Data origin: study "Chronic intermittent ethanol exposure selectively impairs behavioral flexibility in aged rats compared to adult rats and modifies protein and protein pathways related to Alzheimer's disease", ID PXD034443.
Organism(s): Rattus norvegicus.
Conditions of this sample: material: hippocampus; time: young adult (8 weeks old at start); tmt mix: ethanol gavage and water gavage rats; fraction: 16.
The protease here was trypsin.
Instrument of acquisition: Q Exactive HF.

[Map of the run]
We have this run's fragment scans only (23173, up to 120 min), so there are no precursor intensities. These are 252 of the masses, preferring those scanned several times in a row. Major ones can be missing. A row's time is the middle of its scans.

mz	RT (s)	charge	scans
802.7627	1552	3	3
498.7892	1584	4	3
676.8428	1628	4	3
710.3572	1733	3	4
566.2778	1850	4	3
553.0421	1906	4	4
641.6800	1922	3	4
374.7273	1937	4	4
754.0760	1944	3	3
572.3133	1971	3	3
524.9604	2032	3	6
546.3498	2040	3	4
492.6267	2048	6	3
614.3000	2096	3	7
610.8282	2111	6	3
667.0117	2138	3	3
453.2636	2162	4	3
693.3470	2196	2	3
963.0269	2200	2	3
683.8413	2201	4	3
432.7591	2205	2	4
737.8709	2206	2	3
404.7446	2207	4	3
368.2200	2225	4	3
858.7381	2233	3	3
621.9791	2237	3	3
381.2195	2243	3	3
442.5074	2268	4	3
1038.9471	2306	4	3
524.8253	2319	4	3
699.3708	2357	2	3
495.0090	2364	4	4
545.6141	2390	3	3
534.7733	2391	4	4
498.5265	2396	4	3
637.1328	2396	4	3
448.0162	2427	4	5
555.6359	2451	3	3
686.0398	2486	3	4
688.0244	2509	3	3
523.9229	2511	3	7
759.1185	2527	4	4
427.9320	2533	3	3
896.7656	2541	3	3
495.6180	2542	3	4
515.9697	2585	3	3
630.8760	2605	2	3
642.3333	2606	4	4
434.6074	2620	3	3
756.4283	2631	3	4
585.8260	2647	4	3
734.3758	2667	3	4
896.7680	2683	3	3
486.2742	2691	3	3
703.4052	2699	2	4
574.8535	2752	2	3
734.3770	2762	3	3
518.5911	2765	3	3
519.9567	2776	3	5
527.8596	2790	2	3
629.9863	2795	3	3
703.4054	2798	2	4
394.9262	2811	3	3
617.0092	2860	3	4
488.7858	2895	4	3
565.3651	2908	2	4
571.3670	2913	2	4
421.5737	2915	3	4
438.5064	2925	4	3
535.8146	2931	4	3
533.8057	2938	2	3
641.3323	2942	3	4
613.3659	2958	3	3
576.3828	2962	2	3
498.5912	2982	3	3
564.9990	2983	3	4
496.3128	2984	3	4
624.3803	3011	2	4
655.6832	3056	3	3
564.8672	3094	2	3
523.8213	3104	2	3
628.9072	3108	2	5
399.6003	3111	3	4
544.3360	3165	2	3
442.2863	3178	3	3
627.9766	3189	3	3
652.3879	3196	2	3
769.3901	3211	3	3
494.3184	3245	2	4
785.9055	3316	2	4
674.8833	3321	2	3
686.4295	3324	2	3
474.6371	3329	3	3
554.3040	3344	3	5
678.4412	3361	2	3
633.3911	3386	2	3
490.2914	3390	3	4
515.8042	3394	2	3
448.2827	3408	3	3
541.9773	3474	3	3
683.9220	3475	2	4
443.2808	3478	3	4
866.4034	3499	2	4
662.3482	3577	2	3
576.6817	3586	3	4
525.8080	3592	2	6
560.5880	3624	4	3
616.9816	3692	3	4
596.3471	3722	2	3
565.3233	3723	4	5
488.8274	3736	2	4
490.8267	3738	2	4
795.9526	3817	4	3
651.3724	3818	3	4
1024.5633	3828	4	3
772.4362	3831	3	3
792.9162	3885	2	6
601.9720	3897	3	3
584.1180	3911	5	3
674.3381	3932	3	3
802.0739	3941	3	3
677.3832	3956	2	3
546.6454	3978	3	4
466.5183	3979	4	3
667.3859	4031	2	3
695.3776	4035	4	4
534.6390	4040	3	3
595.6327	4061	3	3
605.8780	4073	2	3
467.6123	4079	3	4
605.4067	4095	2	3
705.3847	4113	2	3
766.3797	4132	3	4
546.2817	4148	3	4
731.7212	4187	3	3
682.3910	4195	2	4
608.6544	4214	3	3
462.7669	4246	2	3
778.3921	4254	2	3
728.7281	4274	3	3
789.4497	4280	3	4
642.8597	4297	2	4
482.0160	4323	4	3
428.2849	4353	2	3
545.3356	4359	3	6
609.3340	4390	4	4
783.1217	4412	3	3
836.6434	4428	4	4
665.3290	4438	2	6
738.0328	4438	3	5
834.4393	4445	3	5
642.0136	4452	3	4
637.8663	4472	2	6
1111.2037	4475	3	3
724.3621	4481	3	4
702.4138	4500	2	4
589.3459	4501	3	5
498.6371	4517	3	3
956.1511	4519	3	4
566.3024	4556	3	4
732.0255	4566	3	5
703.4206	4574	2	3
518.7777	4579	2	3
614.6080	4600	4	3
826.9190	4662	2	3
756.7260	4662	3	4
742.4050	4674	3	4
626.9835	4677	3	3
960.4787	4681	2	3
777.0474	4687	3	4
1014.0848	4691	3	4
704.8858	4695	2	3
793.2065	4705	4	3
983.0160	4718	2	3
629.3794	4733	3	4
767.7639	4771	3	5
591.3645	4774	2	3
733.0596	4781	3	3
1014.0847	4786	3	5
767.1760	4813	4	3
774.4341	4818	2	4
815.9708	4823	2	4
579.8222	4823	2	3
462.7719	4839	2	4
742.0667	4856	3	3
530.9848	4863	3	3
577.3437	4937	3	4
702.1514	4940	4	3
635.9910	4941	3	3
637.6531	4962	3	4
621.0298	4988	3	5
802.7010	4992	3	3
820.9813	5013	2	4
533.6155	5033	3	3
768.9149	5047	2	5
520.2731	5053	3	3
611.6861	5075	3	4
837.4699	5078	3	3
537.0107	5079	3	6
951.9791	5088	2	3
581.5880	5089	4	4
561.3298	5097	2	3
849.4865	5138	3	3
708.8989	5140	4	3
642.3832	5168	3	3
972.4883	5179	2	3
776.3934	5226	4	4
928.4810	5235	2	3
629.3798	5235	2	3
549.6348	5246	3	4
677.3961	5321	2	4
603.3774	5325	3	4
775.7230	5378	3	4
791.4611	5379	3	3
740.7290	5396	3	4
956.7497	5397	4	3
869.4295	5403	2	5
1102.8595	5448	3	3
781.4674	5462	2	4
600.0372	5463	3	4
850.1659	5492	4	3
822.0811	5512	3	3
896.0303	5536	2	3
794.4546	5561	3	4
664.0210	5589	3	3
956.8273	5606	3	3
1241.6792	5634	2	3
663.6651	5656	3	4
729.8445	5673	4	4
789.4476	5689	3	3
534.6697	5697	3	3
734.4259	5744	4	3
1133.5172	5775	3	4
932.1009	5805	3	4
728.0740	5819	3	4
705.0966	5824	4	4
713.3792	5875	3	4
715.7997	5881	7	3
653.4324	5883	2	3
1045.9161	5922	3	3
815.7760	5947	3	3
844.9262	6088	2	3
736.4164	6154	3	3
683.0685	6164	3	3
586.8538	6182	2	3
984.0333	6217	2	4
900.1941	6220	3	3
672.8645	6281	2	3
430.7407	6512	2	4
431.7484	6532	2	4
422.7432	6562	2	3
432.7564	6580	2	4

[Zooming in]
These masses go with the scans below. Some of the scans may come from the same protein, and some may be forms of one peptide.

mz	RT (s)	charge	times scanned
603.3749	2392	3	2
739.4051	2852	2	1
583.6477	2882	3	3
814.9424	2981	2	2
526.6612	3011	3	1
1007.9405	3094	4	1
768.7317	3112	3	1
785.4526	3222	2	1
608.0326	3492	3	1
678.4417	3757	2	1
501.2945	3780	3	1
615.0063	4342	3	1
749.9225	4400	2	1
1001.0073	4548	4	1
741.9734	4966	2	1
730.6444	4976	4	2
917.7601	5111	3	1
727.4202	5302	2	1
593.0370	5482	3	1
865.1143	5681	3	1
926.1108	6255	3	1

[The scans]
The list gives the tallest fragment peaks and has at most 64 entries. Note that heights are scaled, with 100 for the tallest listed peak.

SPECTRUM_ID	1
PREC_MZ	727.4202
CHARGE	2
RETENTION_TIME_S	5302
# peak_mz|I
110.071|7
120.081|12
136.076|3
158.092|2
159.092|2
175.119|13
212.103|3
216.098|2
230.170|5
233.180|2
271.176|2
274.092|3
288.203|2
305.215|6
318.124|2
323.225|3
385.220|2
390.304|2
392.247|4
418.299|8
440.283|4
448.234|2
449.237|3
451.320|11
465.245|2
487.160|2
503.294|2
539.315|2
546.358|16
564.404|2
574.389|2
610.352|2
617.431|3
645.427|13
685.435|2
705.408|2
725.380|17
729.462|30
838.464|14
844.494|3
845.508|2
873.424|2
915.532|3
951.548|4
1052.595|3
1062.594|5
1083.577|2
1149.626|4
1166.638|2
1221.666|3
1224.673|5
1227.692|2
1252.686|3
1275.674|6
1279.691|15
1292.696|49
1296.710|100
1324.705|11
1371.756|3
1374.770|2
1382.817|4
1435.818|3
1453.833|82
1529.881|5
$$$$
Assigned peaks:
- y(1) +R, 175.119
- y(2) +L, 288.203
- y(4) +TN, 503.294
- y(6) +LI, 729.462
- y(7) +D, 844.494
- y(8) +A, 915.532
- y(9) +F, 1062.594
- b(1) +[+304.2071]-S, 392.247
- b(2) +F, 539.315
- b(3) +A, 610.352
- b(4) +D, 725.380
- b(5) +L, 838.464
- b(6) +I, 951.548
- b(7) +T, 1052.595
- b(8) +N, 1166.638
- y(1)-NH3, 158.092
- y(2)-NH3, 271.176
- y(3)-NH3, 385.220
- p, 1453.833
- Imm-F, 120.081
- intact tag, 305.215
Peptide: [+304.2071]-SFADLITNLR [0.99]

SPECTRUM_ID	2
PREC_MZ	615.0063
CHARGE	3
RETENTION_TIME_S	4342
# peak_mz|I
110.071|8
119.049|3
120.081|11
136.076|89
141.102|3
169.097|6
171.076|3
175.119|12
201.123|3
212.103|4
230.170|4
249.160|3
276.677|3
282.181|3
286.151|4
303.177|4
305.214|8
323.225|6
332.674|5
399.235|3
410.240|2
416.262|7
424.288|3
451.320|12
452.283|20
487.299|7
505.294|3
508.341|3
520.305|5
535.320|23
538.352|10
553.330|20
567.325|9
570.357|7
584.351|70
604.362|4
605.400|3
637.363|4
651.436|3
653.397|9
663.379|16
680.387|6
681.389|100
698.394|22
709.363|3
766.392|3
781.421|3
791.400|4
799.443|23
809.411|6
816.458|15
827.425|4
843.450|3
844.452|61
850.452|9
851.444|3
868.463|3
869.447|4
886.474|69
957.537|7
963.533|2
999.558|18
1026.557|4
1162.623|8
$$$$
Assigned peaks:
- y(1) +R, 175.119
- y(2) +Q, 303.177
- y(3) +L, 416.262
- y(4) +A, 487.299
- y(5) +P, 584.351
- y(6) +N, 698.394
- y(7) +T, 799.443
- y(8) +S, 886.474
- y(9) +L, 999.558
- y(10) +Y, 1162.623
- b(1) +[+304.2071]-F, 452.283
- b(2) +T, 553.330
- b(3) +Q, 681.389
- b(4) +Y, 844.452
- b(5) +L, 957.537
- y(2)-NH3, 286.151
- y(3)-NH3, 399.235
- y(5)-NH3, 567.325
- y(8)-H2O, 868.463
- y(8)-NH3, 869.447
- b(2)-H2O, 535.320
- b(3)-H2O, 663.379
- b(4)-NH3, 827.425
- b(6)-H2O, 1026.557
- a(1), 424.288
- a(3), 653.397
- a(4), 816.458
- int. PA-CO, 141.102
- int. PA, 169.097
- int. LS, 201.123
- int. NP, 212.103
- int. PAL, 282.181
- int. PALQ, 410.240
- Imm-F, 120.081
- Imm-Y, 136.076
- intact tag, 305.214
Peptide: [+304.2071]-FTQYLSTNPALQR [0.99]

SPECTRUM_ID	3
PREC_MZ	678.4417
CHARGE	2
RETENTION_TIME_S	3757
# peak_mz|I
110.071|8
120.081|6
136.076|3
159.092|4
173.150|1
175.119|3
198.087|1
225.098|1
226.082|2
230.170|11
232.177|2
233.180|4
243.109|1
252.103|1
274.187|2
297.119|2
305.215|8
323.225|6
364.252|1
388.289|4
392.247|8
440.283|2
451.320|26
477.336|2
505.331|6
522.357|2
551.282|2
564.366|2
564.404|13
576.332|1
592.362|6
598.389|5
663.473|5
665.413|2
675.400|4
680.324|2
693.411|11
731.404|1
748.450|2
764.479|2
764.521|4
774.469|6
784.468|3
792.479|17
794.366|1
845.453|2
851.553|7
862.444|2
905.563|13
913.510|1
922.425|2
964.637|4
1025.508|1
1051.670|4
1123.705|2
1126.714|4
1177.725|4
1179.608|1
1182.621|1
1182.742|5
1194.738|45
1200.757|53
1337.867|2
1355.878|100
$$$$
Assigned peaks:
- y(1) +K[+304.2071], 451.320
- y(2) +L, 564.404
- y(3) +V, 663.473
- y(4) +T, 764.521
- y(5) +S, 851.553
- y(6) +L, 964.637
- b(1) +[+304.2071]-S, 392.247
- b(2) +L, 505.331
- b(3) +S, 592.362
- b(4) +T, 693.411
- b(5) +V, 792.479
- b(6) +L, 905.563
- b(4)-H2O, 675.400
- b(5)-H2O, 774.469
- a(1), 364.252
- a(2), 477.336
- a(3), 564.366
- a(4), 665.413
- a(5), 764.479
- p, 1355.878
- intact tag, 305.215
Peptide: [+304.2071]-SLSTVLK[+304.2071] [0.99]

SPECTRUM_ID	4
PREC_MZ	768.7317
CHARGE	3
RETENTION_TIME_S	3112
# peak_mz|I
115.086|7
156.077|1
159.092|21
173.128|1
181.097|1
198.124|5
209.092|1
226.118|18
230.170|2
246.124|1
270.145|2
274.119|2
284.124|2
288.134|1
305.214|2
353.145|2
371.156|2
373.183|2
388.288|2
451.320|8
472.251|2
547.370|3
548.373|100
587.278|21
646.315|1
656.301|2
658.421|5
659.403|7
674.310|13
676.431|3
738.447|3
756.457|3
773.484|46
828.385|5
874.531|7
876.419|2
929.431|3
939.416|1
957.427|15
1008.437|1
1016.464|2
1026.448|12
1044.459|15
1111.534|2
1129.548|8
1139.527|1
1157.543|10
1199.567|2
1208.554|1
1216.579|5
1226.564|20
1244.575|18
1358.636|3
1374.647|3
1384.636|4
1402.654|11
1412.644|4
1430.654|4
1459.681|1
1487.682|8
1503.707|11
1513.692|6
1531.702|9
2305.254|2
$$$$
Assigned peaks:
- y(1) +K[+304.2071], 451.320
- y(2) +P, 548.373
- y(3) +Q, 676.431
- y(4) +P, 773.484
- y(5) +T, 874.531
- b(3) +RSE, 373.183
- b(4) +V, 472.251
- b(5) +D, 587.278
- b(6) +S, 674.310
- b(8) +PG, 828.385
- b(9) +E, 957.427
- b(10) +S, 1044.459
- b(11) +L, 1157.543
- b(12) +S, 1244.575
- b(13) +W, 1430.654
- b(14) +T, 1531.702
- y(3)-H2O, 658.421
- y(3)-NH3, 659.403
- y(4)-NH3, 756.457
- b(6)-H2O, 656.301
- b(9)-H2O, 939.416
- b(10)-H2O, 1026.448
- b(11)-H2O, 1139.527
- b(12)-H2O, 1226.564
- b(13)-H2O, 1412.644
- b(14)-H2O, 1513.692
- a(6), 646.315
- a(9), 929.431
- a(10), 1016.464
- a(11), 1129.548
- a(12), 1216.579
- a(13), 1402.654
- a(14), 1503.707
- int. PQ-CO, 198.124
- int. PQ, 226.118
- int. SW-CO, 246.124
- int. SW, 274.119
- int. PGE, 284.124
- int. WT, 288.134
- int. SPGE, 371.156
- Imm-W, 159.092
- intact tag, 305.214
Peptide: RSEVDSPGESLSWTPQPK[+304.2071] [0.99]

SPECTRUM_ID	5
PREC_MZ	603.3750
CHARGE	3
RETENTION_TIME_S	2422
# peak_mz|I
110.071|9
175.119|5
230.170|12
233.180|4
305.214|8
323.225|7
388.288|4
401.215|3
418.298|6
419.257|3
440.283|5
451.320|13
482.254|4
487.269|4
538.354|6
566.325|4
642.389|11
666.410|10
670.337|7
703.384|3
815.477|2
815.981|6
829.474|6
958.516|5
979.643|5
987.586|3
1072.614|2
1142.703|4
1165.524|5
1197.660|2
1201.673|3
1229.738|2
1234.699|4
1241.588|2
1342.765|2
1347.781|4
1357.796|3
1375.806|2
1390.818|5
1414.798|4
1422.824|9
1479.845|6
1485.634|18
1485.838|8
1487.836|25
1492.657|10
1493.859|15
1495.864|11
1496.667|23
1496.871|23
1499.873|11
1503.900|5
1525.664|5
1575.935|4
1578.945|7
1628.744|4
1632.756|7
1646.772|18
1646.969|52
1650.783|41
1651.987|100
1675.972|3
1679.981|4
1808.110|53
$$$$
Assigned peaks:
- y(1) +K[+304.2071], 451.320
- y(3) +SQ, 666.410
- y(4) +Y, 829.474
- y(5) +E, 958.516
- y(6) +K[+304.2071], 1390.818
- b(1) +[+304.2071]-L, 418.298
- b(3) +K[+304.2071]E, 979.643
- b(4) +Y, 1142.703
- b(5) +S, 1229.738
- b(6) +Q, 1357.796
- p, 1808.110
- intact tag, 305.214
Peptide: [+304.2071]-LK[+304.2071]EYSQK[+304.2071] [0.90]

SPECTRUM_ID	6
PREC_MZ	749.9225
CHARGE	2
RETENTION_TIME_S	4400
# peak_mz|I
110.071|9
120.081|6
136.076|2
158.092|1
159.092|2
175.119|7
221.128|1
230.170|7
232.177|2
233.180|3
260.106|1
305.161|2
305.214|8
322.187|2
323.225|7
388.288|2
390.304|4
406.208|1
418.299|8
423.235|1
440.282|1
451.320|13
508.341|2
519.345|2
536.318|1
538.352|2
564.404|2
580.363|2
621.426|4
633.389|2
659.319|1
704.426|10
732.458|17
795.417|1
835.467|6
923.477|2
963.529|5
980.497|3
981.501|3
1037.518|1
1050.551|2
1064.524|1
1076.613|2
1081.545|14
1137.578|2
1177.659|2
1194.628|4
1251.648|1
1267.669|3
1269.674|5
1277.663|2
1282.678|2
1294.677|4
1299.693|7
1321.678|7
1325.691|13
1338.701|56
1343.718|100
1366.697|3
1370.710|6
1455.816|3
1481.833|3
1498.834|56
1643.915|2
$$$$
Assigned peaks:
- y(1) +R, 175.119
- y(2) +F, 322.187
- y(3) +T, 423.235
- y(4) +L, 536.318
- y(6) +MQ, 795.417
- y(8) +GA, 923.477
- y(9) +G, 980.497
- y(10) +T, 1081.545
- b(1) +[+304.2071]-L, 418.299
- b(2) +T, 519.345
- b(4) +GG, 633.389
- b(5) +A, 704.426
- b(6) +M, 835.467
- b(7) +Q, 963.529
- b(8) +L, 1076.613
- b(9) +T, 1177.659
- y(1)-NH3, 158.092
- y(2)-NH3, 305.161
- y(3)-NH3, 406.208
- y(10)-NH3, 1064.524
- a(1), 390.304
- p, 1498.834
- Imm-F, 120.081
- intact tag, 305.214
- y(9) 13C, 981.501
Peptide: [+304.2071]-LTGGAMQLTFR [0.99]

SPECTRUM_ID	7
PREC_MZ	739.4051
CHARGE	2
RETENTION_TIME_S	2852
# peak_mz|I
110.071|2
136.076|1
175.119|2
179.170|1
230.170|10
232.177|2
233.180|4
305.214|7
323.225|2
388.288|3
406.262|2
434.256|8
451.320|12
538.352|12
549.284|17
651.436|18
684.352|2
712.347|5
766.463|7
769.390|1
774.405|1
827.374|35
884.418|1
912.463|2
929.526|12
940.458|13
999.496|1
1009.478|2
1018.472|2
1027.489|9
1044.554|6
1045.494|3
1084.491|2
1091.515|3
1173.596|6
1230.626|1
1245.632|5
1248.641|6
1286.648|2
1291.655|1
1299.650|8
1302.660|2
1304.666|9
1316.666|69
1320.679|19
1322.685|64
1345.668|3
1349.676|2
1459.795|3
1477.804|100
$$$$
Assigned peaks:
- y(1) +K[+304.2071], 451.320
- y(2) +S, 538.352
- y(3) +L, 651.436
- y(4) +D, 766.463
- y(5) +Y, 929.526
- y(6) +D, 1044.554
- b(1) +[+304.2071]-E, 434.256
- b(2) +D, 549.284
- b(3) +Y, 712.347
- b(4) +D, 827.374
- b(5) +L, 940.458
- b(6) +S, 1027.489
- b(6)-H2O, 1009.478
- a(1), 406.262
- a(3), 684.352
- a(5), 912.463
- a(6), 999.496
- p, 1477.804
- Imm-Y, 136.076
- intact tag, 305.214
Peptide: [+304.2071]-EDYDLSK[+304.2071] [0.99]

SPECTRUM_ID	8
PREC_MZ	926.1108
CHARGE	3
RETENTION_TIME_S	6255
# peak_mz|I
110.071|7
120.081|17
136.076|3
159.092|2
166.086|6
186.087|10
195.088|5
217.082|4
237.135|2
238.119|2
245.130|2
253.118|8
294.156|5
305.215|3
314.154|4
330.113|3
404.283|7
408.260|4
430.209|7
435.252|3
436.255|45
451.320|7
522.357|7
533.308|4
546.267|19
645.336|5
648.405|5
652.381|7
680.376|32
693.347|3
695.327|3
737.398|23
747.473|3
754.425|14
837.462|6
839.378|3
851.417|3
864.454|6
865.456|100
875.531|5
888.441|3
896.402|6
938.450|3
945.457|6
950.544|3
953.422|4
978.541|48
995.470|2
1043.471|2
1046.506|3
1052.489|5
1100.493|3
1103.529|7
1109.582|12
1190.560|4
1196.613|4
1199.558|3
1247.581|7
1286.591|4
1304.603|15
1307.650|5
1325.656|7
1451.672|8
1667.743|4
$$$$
Assigned peaks:
- y(1) +F, 166.086
- y(2) +S, 253.118
- y(5) +HGV, 546.267
- y(6) +V, 645.336
- y(8) +GW, 888.441
- y(9) +G, 945.457
- y(10) +T, 1046.506
- y(11) +G, 1103.529
- y(12) +S, 1190.560
- y(13) +G, 1247.581
- y(14) +G, 1304.603
- y(15) +F, 1451.672
- y(17) +SE, 1667.743
- b(1) +[+304.2071]-M, 436.255
- b(2) +P, 533.308
- b(3) +F, 680.376
- b(4) +G, 737.398
- b(5) +Q, 865.456
- b(6) +L, 978.541
- b(7) +M, 1109.582
- b(8) +S, 1196.613
- b(9) +E, 1325.656
- y(14)-H2O, 1286.591
- b(9)-H2O, 1307.650
- a(1), 408.260
- a(3), 652.381
- a(5), 837.462
- a(6), 950.544
- int. GQ, 186.087
- int. HG, 195.088
- int. SE, 217.082
- int. VH, 237.135
- int. PF, 245.130
- int. VHG, 294.156
- int. PFGQ, 430.209
- Imm-H, 110.071
- Imm-F, 120.081
- Imm-W, 159.092
- intact tag, 305.215
Peptide: [+304.2071]-MPFGQLMSEFGGSGTGGWVHGVSF [0.99]

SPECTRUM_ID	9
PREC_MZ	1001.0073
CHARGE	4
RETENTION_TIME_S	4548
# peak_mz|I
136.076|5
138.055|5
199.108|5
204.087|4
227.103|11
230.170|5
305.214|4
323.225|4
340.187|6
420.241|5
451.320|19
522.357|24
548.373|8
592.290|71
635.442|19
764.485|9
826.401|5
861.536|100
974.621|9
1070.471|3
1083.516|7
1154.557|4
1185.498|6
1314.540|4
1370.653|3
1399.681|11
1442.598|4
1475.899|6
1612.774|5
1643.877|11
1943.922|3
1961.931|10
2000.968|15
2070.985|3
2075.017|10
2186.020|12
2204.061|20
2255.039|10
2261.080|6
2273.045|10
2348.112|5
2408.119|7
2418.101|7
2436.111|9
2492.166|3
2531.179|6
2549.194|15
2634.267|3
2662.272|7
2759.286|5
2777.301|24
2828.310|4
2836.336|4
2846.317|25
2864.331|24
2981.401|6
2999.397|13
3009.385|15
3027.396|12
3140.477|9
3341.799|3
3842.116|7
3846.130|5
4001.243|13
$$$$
Assigned peaks:
- y(1) +K[+304.2071], 451.320
- y(2) +A, 522.357
- y(3) +L, 635.442
- y(4) +E, 764.485
- y(5) +P, 861.536
- y(6) +L, 974.621
- b(1) +[+304.2071]-N[+0.9840], 420.241
- b(3) +GD, 592.290
- b(5) +PH, 826.401
- b(7) +ED, 1070.471
- b(8) +D, 1185.498
- b(9) +E, 1314.540
- b(10) +Q, 1442.598
- b(12) +SK[+304.2071], 1961.931
- b(13) +L, 2075.017
- b(14) +E, 2204.061
- b(15) +G, 2261.080
- b(16) +S, 2348.112
- b(18) +GS, 2492.166
- b(19) +G, 2549.194
- b(20) +L, 2662.272
- b(21) +D, 2777.301
- b(22) +S, 2864.331
- b(23) +Y, 3027.396
- b(24) +L, 3140.477
- b(12)-H2O, 1943.922
- b(19)-H2O, 2531.179
- b(21)-H2O, 2759.286
- b(22)-H2O, 2846.317
- b(23)-H2O, 3009.385
- a(20), 2634.267
- a(22), 2836.336
- a(23), 2999.397
- int. PE-CO, 199.108
- int. PE, 227.103
- int. LPE, 340.187
- Imm-Y, 136.076
- intact tag, 305.214
Peptide: [+304.2071]-N[+0.9840]GDPHEDDEQSK[+304.2071]LEGSGSGLDSYLPELAK[+304.2071] [0.99]

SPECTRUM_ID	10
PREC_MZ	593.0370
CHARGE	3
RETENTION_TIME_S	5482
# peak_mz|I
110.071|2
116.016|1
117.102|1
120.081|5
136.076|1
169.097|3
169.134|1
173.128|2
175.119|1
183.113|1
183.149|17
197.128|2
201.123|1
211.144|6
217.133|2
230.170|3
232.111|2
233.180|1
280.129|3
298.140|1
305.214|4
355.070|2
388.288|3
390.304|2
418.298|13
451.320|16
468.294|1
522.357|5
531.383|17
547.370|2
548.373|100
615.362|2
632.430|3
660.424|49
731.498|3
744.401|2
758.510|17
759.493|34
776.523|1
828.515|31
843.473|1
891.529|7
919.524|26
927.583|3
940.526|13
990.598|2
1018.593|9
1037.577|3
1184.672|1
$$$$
Assigned peaks:
- y(1) +K[+304.2071], 451.320
- y(2) +P, 548.373
- y(4) +PL, 758.510
- b(1) +[+304.2071]-L, 418.298
- b(2) +L, 531.383
- b(3) +E, 660.424
- b(4) +V, 759.493
- b(5) +C[+57.0215], 919.524
- b(6) +V, 1018.593
- a(1), 390.304
- a(3), 632.430
- a(4), 731.498
- a(5), 891.529
- a(6), 990.598
- int. VP-CO, 169.134
- int. PL-CO, 183.149
- int. VP, 197.128
- int. PL, 211.144
- intact tag, 305.214
Peptide: [+304.2071]-LLEVC[+57.0215]VPLPK[+304.2071] picked at isotope +1 [0.99]

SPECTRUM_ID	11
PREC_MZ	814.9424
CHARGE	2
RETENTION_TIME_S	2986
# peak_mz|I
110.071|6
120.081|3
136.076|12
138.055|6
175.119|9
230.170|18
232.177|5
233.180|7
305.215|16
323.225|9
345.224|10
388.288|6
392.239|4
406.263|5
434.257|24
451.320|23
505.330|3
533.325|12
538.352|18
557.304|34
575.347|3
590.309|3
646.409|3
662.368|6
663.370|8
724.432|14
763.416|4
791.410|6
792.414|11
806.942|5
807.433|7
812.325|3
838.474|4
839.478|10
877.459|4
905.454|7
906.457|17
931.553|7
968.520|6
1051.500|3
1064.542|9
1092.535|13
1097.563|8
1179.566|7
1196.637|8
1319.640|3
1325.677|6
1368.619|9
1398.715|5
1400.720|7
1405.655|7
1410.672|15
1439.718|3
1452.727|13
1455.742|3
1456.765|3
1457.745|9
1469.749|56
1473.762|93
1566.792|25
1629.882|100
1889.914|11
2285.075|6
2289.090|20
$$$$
Assigned peaks:
- y(1) +K[+304.2071], 451.320
- y(2) +S, 538.352
- y(3) +W, 724.432
- y(4) +N, 838.474
- b(1) +[+304.2071]-E, 434.257
- b(2) +V, 533.325
- b(3) +E, 662.368
- b(4) +E, 791.410
- b(5) +N, 905.454
- a(1), 406.263
- a(2), 505.330
- a(4), 763.416
- a(5), 877.459
- intact tag, 305.215
Peptide: [+304.2071]-EVEENWSK[+304.2071] [0.99]

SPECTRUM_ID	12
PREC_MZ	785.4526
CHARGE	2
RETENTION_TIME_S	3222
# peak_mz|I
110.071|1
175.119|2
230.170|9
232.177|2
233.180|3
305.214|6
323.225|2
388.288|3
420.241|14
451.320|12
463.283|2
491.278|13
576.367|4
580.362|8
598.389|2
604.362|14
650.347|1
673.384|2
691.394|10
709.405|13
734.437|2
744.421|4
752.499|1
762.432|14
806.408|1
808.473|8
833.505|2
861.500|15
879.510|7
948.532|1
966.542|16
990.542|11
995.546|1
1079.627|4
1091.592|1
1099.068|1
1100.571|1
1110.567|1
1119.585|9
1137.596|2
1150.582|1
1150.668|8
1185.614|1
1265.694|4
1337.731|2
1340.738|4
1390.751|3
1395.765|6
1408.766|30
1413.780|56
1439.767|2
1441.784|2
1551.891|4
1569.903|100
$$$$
Assigned peaks:
- y(1) +K[+304.2071], 451.320
- y(2) +E, 580.362
- y(3) +E, 709.405
- y(4) +V, 808.473
- y(5) +A, 879.510
- y(6) +S, 966.542
- y(7) +I, 1079.627
- y(8) +A, 1150.668
- b(1) +[+304.2071]-D, 420.241
- b(2) +A, 491.278
- b(3) +I, 604.362
- b(4) +S, 691.394
- b(5) +A, 762.432
- b(6) +V, 861.500
- b(7) +E, 990.542
- b(8) +E, 1119.585
- y(6)-H2O, 948.532
- b(4)-H2O, 673.384
- b(5)-H2O, 744.421
- a(2), 463.283
- a(3), 576.367
- a(5), 734.437
- a(6), 833.505
- a(8), 1091.592
- p, 1569.903
- intact tag, 305.214
Peptide: [+304.2071]-DAISAVEEK[+304.2071] [0.99]

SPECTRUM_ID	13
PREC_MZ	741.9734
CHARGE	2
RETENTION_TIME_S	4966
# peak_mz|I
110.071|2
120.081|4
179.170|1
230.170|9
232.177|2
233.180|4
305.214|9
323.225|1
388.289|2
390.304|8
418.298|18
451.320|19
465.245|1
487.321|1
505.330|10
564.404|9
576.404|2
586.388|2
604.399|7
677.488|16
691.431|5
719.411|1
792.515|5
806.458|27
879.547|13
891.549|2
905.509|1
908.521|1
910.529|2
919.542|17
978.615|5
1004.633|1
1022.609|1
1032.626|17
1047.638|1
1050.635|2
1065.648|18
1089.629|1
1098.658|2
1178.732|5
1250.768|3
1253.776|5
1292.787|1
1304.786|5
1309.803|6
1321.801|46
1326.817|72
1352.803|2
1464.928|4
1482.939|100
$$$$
Assigned peaks:
- y(1) +K[+304.2071], 451.320
- y(2) +L, 564.404
- y(3) +L, 677.488
- y(4) +D, 792.515
- y(5) +S, 879.547
- y(6) +V, 978.615
- y(7) +S, 1065.648
- b(1) +[+304.2071]-I, 418.298
- b(2) +S, 505.330
- b(3) +V, 604.399
- b(4) +S, 691.431
- b(5) +D, 806.458
- b(6) +L, 919.542
- b(7) +L, 1032.626
- y(7)-H2O, 1047.638
- b(2)-H2O, 487.321
- b(3)-H2O, 586.388
- a(1), 390.304
- a(3), 576.404
- a(6), 891.549
- a(7), 1004.633
- p, 1482.939
- intact tag, 305.214
Peptide: [+304.2071]-ISVSDLLK[+304.2071] [0.99]

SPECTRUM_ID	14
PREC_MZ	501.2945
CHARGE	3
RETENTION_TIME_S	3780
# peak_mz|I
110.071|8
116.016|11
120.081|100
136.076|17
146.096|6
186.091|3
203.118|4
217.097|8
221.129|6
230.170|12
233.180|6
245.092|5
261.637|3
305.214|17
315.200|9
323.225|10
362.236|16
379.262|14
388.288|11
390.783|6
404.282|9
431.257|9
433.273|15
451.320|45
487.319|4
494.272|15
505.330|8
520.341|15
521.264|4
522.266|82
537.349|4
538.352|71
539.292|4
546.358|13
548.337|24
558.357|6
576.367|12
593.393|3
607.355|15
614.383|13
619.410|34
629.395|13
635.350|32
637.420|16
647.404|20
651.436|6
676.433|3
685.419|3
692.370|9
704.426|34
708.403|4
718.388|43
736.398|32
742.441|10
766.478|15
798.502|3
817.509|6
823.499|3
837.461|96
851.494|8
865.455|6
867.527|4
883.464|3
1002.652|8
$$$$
Assigned peaks:
- y(1) +K[+304.2071], 451.320
- y(2) +S[-18.0106], 520.341
- y(3) +V, 619.410
- y(4) +F, 766.478
- y(5) +T, 867.527
- b(1) +[+304.2071]-G, 362.236
- b(2) +C[+57.0215], 522.266
- b(3) +L, 635.350
- b(4) +T, 736.398
- b(5) +F, 883.464
- b(4)-H2O, 718.388
- b(5)-H2O, 865.455
- a(2), 494.272
- a(3), 607.355
- a(4), 708.403
- Imm-F, 120.081
- intact tag, 305.214
Peptide: [+304.2071]-GC[+57.0215]LTFVS[-18.0106]K[+304.2071] [0.25]

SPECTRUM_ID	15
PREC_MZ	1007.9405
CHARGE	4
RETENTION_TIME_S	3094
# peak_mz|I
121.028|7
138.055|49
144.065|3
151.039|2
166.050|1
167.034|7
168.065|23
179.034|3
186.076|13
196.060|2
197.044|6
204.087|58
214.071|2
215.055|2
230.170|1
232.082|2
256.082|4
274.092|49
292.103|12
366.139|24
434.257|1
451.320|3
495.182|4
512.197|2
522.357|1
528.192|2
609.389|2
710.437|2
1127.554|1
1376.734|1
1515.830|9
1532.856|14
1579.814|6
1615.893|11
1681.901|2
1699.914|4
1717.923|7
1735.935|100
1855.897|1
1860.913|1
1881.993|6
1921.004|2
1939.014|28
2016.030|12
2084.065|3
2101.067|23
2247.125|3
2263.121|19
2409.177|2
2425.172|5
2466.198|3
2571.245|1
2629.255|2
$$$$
Assigned peaks:
- y(1) +K[+304.2071], 451.320
- y(2) +A, 522.357
- y(3) +S, 609.389
- y(4) +T, 710.437
- b(1) +[+304.2071]-E, 434.257
- oxonium HexNAc fragment, 138.055
- oxonium HexNAc fragment, 144.065
- oxonium HexNAc-2H2O, 168.065
- oxonium HexNAc-H2O, 186.076
- oxonium HexNAc, 204.087
- oxonium NeuAc-H2O, 274.092
- oxonium NeuAc, 292.103
- oxonium HexHexNAc, 366.139
- oxonium Hex2HexNAc, 528.192
- Y0, 1532.856
- Y1, 1735.935
- Y2, 1939.014
- Y3, 2101.067
- Y4, 2263.121
- Y5, 2425.172
Peptide: [+304.2071]-EQNFTSAK[+304.2071] plus an N-glycan near 2496 Da; its composition is open [0.90]

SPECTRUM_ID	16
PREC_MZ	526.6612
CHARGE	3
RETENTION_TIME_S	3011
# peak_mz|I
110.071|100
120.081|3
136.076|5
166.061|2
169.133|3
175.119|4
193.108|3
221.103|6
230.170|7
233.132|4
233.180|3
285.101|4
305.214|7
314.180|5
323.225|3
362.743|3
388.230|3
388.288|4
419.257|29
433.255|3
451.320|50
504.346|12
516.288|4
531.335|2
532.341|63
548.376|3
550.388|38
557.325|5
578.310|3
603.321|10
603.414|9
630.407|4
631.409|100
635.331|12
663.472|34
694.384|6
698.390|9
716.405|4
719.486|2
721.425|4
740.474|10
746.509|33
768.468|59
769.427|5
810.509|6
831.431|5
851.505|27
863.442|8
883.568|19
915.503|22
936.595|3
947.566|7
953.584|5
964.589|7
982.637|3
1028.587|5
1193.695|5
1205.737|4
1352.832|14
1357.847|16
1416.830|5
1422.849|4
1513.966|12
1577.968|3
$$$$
Assigned peaks:
- y(1) +K[+304.2071], 451.320
- y(2) +V, 550.388
- y(3) +L, 663.472
- y(4) +M[+15.9949], 810.509
- y(5) +H, 947.566
- b(1) +[+304.2071]-N, 419.257
- b(2) +I, 532.341
- b(3) +V, 631.409
- b(4) +H, 768.468
- b(5) +M[+15.9949], 915.503
- b(6) +L, 1028.587
- y(4)-CH4SO, 746.509
- y(5)-CH4SO, 883.568
- y(6)-CH4SO, 982.637
- b(5)-CH4SO, 851.505
- b(6)-CH4SO, 964.589
- a(2), 504.346
- a(3), 603.414
- a(4), 740.474
- p, 1577.968
- int. HM[+15.9949], 285.101
- Imm-H, 110.071
- intact tag, 305.214
Peptide: [+304.2071]-NIVHM[+15.9949]LVK[+304.2071] [0.99]

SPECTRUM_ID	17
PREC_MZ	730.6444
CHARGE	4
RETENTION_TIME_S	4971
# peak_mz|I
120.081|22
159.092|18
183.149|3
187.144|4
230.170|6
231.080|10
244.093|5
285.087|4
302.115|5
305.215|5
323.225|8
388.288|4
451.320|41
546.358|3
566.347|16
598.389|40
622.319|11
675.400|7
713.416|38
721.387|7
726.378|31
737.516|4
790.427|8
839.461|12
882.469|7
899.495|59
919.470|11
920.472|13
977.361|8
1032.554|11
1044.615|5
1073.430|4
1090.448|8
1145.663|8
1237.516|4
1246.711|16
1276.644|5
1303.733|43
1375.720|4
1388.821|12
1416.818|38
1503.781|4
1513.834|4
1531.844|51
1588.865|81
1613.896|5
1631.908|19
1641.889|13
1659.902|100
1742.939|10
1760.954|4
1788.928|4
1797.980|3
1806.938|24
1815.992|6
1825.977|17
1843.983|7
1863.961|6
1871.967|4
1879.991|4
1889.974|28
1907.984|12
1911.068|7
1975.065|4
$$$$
Assigned peaks:
- y(1) +K[+304.2071], 451.320
- y(2) +F, 598.389
- y(3) +D, 713.416
- y(4) +W, 899.495
- b(1) +[+304.2071]-K[+304.2071], 737.516
- b(3) +FC[+57.0215], 1044.615
- b(4) +T, 1145.663
- b(5) +T, 1246.711
- b(6) +G, 1303.733
- b(7) +I, 1416.818
- b(8) +D, 1531.844
- b(9) +G, 1588.865
- b(10) +A, 1659.902
- b(11) +M[+15.9949], 1806.938
- b(12) +T, 1907.984
- y(4)-NH3, 882.469
- y(7)-NH3²⁺, 622.319
- b(8)-H2O, 1513.834
- b(10)-H2O, 1641.889
- b(11)-CH4SO, 1742.939
- b(11)-H2O, 1788.928
- b(12)-CH4SO, 1843.983
- b(12)-H2O, 1889.974
- a(7), 1388.821
- a(10), 1631.908
- a(12), 1879.991
- int. DGA, 244.093
- int. WD, 302.115
- Imm-F, 120.081
- Imm-W, 159.092
- intact tag, 305.215
Peptide: [+304.2071]-K[+304.2071]FC[+57.0215]TTGIDGAM[+15.9949]TIWDFK[+304.2071] [0.99]

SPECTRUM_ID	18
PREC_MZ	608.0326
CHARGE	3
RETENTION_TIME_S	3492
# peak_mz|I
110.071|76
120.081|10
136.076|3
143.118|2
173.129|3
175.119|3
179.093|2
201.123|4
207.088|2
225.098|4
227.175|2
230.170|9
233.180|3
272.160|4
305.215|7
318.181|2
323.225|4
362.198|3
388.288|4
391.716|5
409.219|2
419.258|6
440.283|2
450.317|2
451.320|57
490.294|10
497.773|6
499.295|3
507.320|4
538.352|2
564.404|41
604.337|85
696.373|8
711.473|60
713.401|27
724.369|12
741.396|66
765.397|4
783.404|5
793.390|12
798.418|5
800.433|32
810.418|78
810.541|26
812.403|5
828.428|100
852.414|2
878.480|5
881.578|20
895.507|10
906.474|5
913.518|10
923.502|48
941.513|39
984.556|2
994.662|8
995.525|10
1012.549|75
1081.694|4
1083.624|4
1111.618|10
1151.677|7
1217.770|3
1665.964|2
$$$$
Assigned peaks:
- y(1) +K[+304.2071], 451.320
- y(2) +I, 564.404
- y(3) +F, 711.473
- y(4) +V, 810.541
- y(5) +A, 881.578
- y(6) +L, 994.662
- y(7) +S, 1081.694
- b(1) +[+304.2071]-N, 419.258
- b(2) +A, 490.294
- b(3) +N, 604.337
- b(4) +H, 741.396
- b(5) +S, 828.428
- b(6) +L, 941.513
- b(7) +A, 1012.549
- b(8) +V, 1111.618
- b(4)-NH3, 724.369
- b(4)-H2O²⁺, 362.198
- b(5)-H2O, 810.418
- b(6)-H2O, 923.502
- b(7)-NH3, 995.525
- b(7)-H2O²⁺, 497.773
- a(4), 713.401
- a(5), 800.433
- a(6), 913.518
- a(7), 984.556
- a(8), 1083.624
- int. SL-CO, 173.129
- int. SL, 201.123
- int. HS-H2O, 207.088
- int. HS, 225.098
- int. SLA, 272.160
- int. AVF, 318.181
- int. HSLA, 409.219
- Imm-H, 110.071
- Imm-F, 120.081
- intact tag, 305.215
Peptide: [+304.2071]-NANHSLAVFIK[+304.2071] [0.99]

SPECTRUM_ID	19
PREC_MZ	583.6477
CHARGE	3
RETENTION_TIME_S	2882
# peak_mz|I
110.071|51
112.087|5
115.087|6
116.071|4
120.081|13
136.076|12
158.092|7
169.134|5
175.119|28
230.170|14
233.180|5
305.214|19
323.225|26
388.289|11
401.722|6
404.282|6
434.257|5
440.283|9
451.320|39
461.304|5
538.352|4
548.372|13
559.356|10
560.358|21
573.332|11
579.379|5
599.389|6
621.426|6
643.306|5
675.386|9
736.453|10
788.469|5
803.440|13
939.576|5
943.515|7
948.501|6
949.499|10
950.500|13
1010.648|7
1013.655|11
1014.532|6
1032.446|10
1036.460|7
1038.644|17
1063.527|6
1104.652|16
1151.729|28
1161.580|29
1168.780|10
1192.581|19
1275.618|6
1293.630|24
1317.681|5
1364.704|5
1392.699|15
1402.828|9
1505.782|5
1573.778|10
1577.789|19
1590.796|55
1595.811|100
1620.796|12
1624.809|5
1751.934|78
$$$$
Assigned peaks:
- y(1) +R, 175.119
- y(5), 559.356
- b(1) +[+304.2071]-E, 434.257
- b(4)²⁺ +RPD, 401.722
- y(1)-NH3, 158.092
- b(2)-NH3, 573.332
- Imm-R-NH3, 112.087
- intact tag, 305.214
Peptide: [+304.2071]-ERPDC[+57.0215]LDTVLAR [0.90]

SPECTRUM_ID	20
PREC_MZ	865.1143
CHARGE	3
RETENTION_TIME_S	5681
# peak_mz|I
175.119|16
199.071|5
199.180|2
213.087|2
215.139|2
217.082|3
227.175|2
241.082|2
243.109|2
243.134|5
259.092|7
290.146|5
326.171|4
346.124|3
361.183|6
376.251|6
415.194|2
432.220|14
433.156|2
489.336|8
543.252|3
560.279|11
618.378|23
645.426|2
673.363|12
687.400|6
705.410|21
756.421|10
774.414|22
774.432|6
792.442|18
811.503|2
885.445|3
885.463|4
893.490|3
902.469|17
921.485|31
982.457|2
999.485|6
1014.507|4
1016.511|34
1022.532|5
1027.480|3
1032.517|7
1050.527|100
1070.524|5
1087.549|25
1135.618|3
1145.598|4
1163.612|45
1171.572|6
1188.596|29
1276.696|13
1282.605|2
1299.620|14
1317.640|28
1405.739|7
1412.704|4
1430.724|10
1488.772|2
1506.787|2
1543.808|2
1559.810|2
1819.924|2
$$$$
Assigned peaks:
- y(1) +R, 175.119
- y(2) +D, 290.146
- y(3) +A, 361.183
- y(4) +A, 432.220
- y(5) +Q, 560.279
- y(6) +L, 673.363
- y(7) +T, 774.414
- y(8) +Q, 902.469
- y(9) +N, 1016.511
- y(10) +A, 1087.549
- y(11) +T, 1188.596
- y(12) +E, 1317.640
- y(13) +L, 1430.724
- y(14) +L, 1543.808
- b(1) +[+304.2071]-A, 376.251
- b(2) +L, 489.336
- b(3) +E, 618.378
- b(4) +S, 705.410
- b(5) +S, 792.442
- b(6) +E, 921.485
- b(7) +E, 1050.527
- b(8) +L, 1163.612
- b(9) +L, 1276.696
- b(10) +E, 1405.739
- b(11) +T, 1506.787
- b(14) +ANQ, 1819.924
- y(4)-NH3, 415.194
- y(5)-NH3, 543.252
- y(8)-NH3, 885.445
- y(9)-NH3, 999.485
- y(10)-NH3, 1070.524
- y(11)-NH3, 1171.572
- y(12)-H2O, 1299.620
- y(13)-H2O, 1412.704
- b(4)-H2O, 687.400
- b(5)-H2O, 774.432
- b(7)-H2O, 1032.517
- b(8)-H2O, 1145.598
- b(11)-H2O, 1488.772
- b(12)-H2O, 1559.810
- a(6), 893.490
- a(7), 1022.532
- a(8), 1135.618
- int. ES-H2O, 199.071
- int. LL-CO, 199.180
- int. TL, 215.139
- int. ES, 217.082
- int. LL, 227.175
- int. EE-H2O, 241.082
- int. NQ, 243.109
- int. LE, 243.134
- int. EE, 259.092
- int. SEE, 346.124
- int. ESSE, 433.156
Peptide: [+304.2071]-ALESSEELLETANQTLQAADR [0.99]

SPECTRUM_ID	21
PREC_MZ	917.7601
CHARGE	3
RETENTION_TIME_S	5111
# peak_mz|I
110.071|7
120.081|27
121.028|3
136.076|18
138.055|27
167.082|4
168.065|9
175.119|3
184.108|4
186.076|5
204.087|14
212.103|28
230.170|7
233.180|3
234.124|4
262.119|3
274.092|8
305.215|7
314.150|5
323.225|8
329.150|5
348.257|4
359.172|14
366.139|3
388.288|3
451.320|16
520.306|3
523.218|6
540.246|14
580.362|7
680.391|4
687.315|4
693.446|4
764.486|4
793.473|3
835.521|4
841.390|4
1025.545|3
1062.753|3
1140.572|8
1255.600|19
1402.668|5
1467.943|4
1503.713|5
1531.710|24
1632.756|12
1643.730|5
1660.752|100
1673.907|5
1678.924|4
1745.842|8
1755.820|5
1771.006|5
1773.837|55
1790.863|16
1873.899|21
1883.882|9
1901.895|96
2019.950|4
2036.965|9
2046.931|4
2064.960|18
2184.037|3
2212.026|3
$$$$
Assigned peaks:
- y(2) +FY, 329.150
- y(4) +PN, 540.246
- y(5) +F, 687.315
- b(2) +[+304.2071]-TN, 520.306
- b(6), 1025.545
- b(7) +D, 1140.572
- b(8) +D, 1255.600
- b(9) +F, 1402.668
- b(10) +E, 1531.710
- b(11) +E, 1660.752
- b(12) +L, 1773.837
- b(13) +Q, 1901.895
- b(14) +Y, 2064.960
- b(15) +F, 2212.026
- y(4)-NH3, 523.218
- b(11)-NH3, 1643.730
- b(12)-H2O, 1755.820
- b(13)-H2O, 1883.882
- b(14)-H2O, 2046.931
- a(10), 1503.713
- a(11), 1632.756
- a(12), 1745.842
- a(13), 1873.899
- a(14), 2036.965
- a(15), 2184.037
- int. NP-CO, 184.108
- int. NP, 212.103
- int. NF-CO, 234.124
- int. NF, 262.119
- int. FPN, 359.172
- Imm-H, 110.071
- Imm-F, 120.081
- Imm-Y, 136.076
- intact tag, 305.215
Peptide: [+304.2071]-TNPHRDDDFEELQYFPNFY [0.99]

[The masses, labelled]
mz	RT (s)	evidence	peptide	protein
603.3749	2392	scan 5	[+304.2071]-LK[+304.2071]EYSQK[+304.2071]	Ubr4
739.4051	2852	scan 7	[+304.2071]-EDYDLSK[+304.2071]	Scg3
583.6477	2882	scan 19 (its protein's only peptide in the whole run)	[+304.2071]-ERPDC[+57.0215]LDTVLAR	Vps18 (rests on one peptide)
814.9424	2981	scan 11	[+304.2071]-EVEENWSK[+304.2071]	Ubr4
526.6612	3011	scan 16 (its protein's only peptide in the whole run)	[+304.2071]-NIVHM[+15.9949]LVK[+304.2071]	Kifap3 (rests on one peptide)
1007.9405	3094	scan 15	[+304.2071]-EQNFTSAK[+304.2071] with an N-glycan of about 2496 Da, composition not settled	Cd47
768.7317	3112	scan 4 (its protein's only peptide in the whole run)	RSEVDSPGESLSWTPQPK[+304.2071]	KIAA1671 homolog (A0A0G2JZ88) (rests on one peptide)
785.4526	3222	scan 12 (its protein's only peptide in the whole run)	[+304.2071]-DAISAVEEK[+304.2071]	Kifbp (rests on one peptide)
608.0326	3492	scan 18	[+304.2071]-NANHSLAVFIK[+304.2071]	Dock9
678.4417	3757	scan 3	[+304.2071]-SLSTVLK[+304.2071]	Pikfyve
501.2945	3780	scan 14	[+304.2071]-GC[+57.0215]LTFVS[-18.0106]K[+304.2071] (only a guess)	Arpc1a, if the peptide is right
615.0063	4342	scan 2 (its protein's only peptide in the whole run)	[+304.2071]-FTQYLSTNPALQR	LINE-1 retrotransposable element ORF1 protein (Q6TXE2) (rests on one peptide)
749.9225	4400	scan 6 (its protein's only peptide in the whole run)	[+304.2071]-LTGGAMQLTFR	Bltp3a (rests on one peptide)
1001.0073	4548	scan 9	[+304.2071]-N[+0.9840]GDPHEDDEQSK[+304.2071]LEGSGSGLDSYLPELAK[+304.2071]	Dock9
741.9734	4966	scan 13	[+304.2071]-ISVSDLLK[+304.2071]	Cd47
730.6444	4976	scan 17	[+304.2071]-K[+304.2071]FC[+57.0215]TTGIDGAM[+15.9949]TIWDFK[+304.2071]	Arpc1a
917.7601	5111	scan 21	[+304.2071]-TNPHRDDDFEELQYFPNFY	Scg3
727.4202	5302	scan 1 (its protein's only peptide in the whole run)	[+304.2071]-SFADLITNLR	Abcc4 (rests on one peptide)
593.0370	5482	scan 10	[+304.2071]-LLEVC[+57.0215]VPLPK[+304.2071] picked at isotope +1	Pikfyve
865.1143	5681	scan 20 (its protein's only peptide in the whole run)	[+304.2071]-ALESSEELLETANQTLQAADR	Fsd1 (rests on one peptide)
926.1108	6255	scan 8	[+304.2071]-MPFGQLMSEFGGSGTGGWVHGVSF	Arpc1a

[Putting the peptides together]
- Scans 3 and 10: 2 peptides of 1-phosphatidylinositol 3-phosphate 5-kinase (Pikfyve, A0A8I5YBG1). These scans cover residues 162-168 and 1418-1427 of its 2129 residues.
- Scans 5 and 11: 2 peptides of E3 ubiquitin-protein ligase UBR4 (Ubr4, Q2TL32). These scans cover residues 915-922 and 3497-3503 of its 5194 residues.
- Scans 7 and 21: 2 peptides of Secretogranin-3 (Scg3, P47868). These scans cover residues 266-284 and 432-438 of its 471 residues.
- Scans 8 and 17: 2 peptides of Actin-related protein 2/3 complex subunit 1A (Arpc1a, Q99PD4). These scans cover residues 189-212 and 342-358 of its 370 residues. Scan 14 may belong here too.
- Scans 9 and 18: 2 peptides of Dedicator of cytokinesis 9 (Dock9, F1LSM8). These scans cover residues 292-320 and 1018-1028 of its 2116 residues.
- Scans 13 and 15: 2 peptides of Leukocyte surface antigen CD47 (Cd47, P97829). These scans cover residues 78-93 of its 303 residues.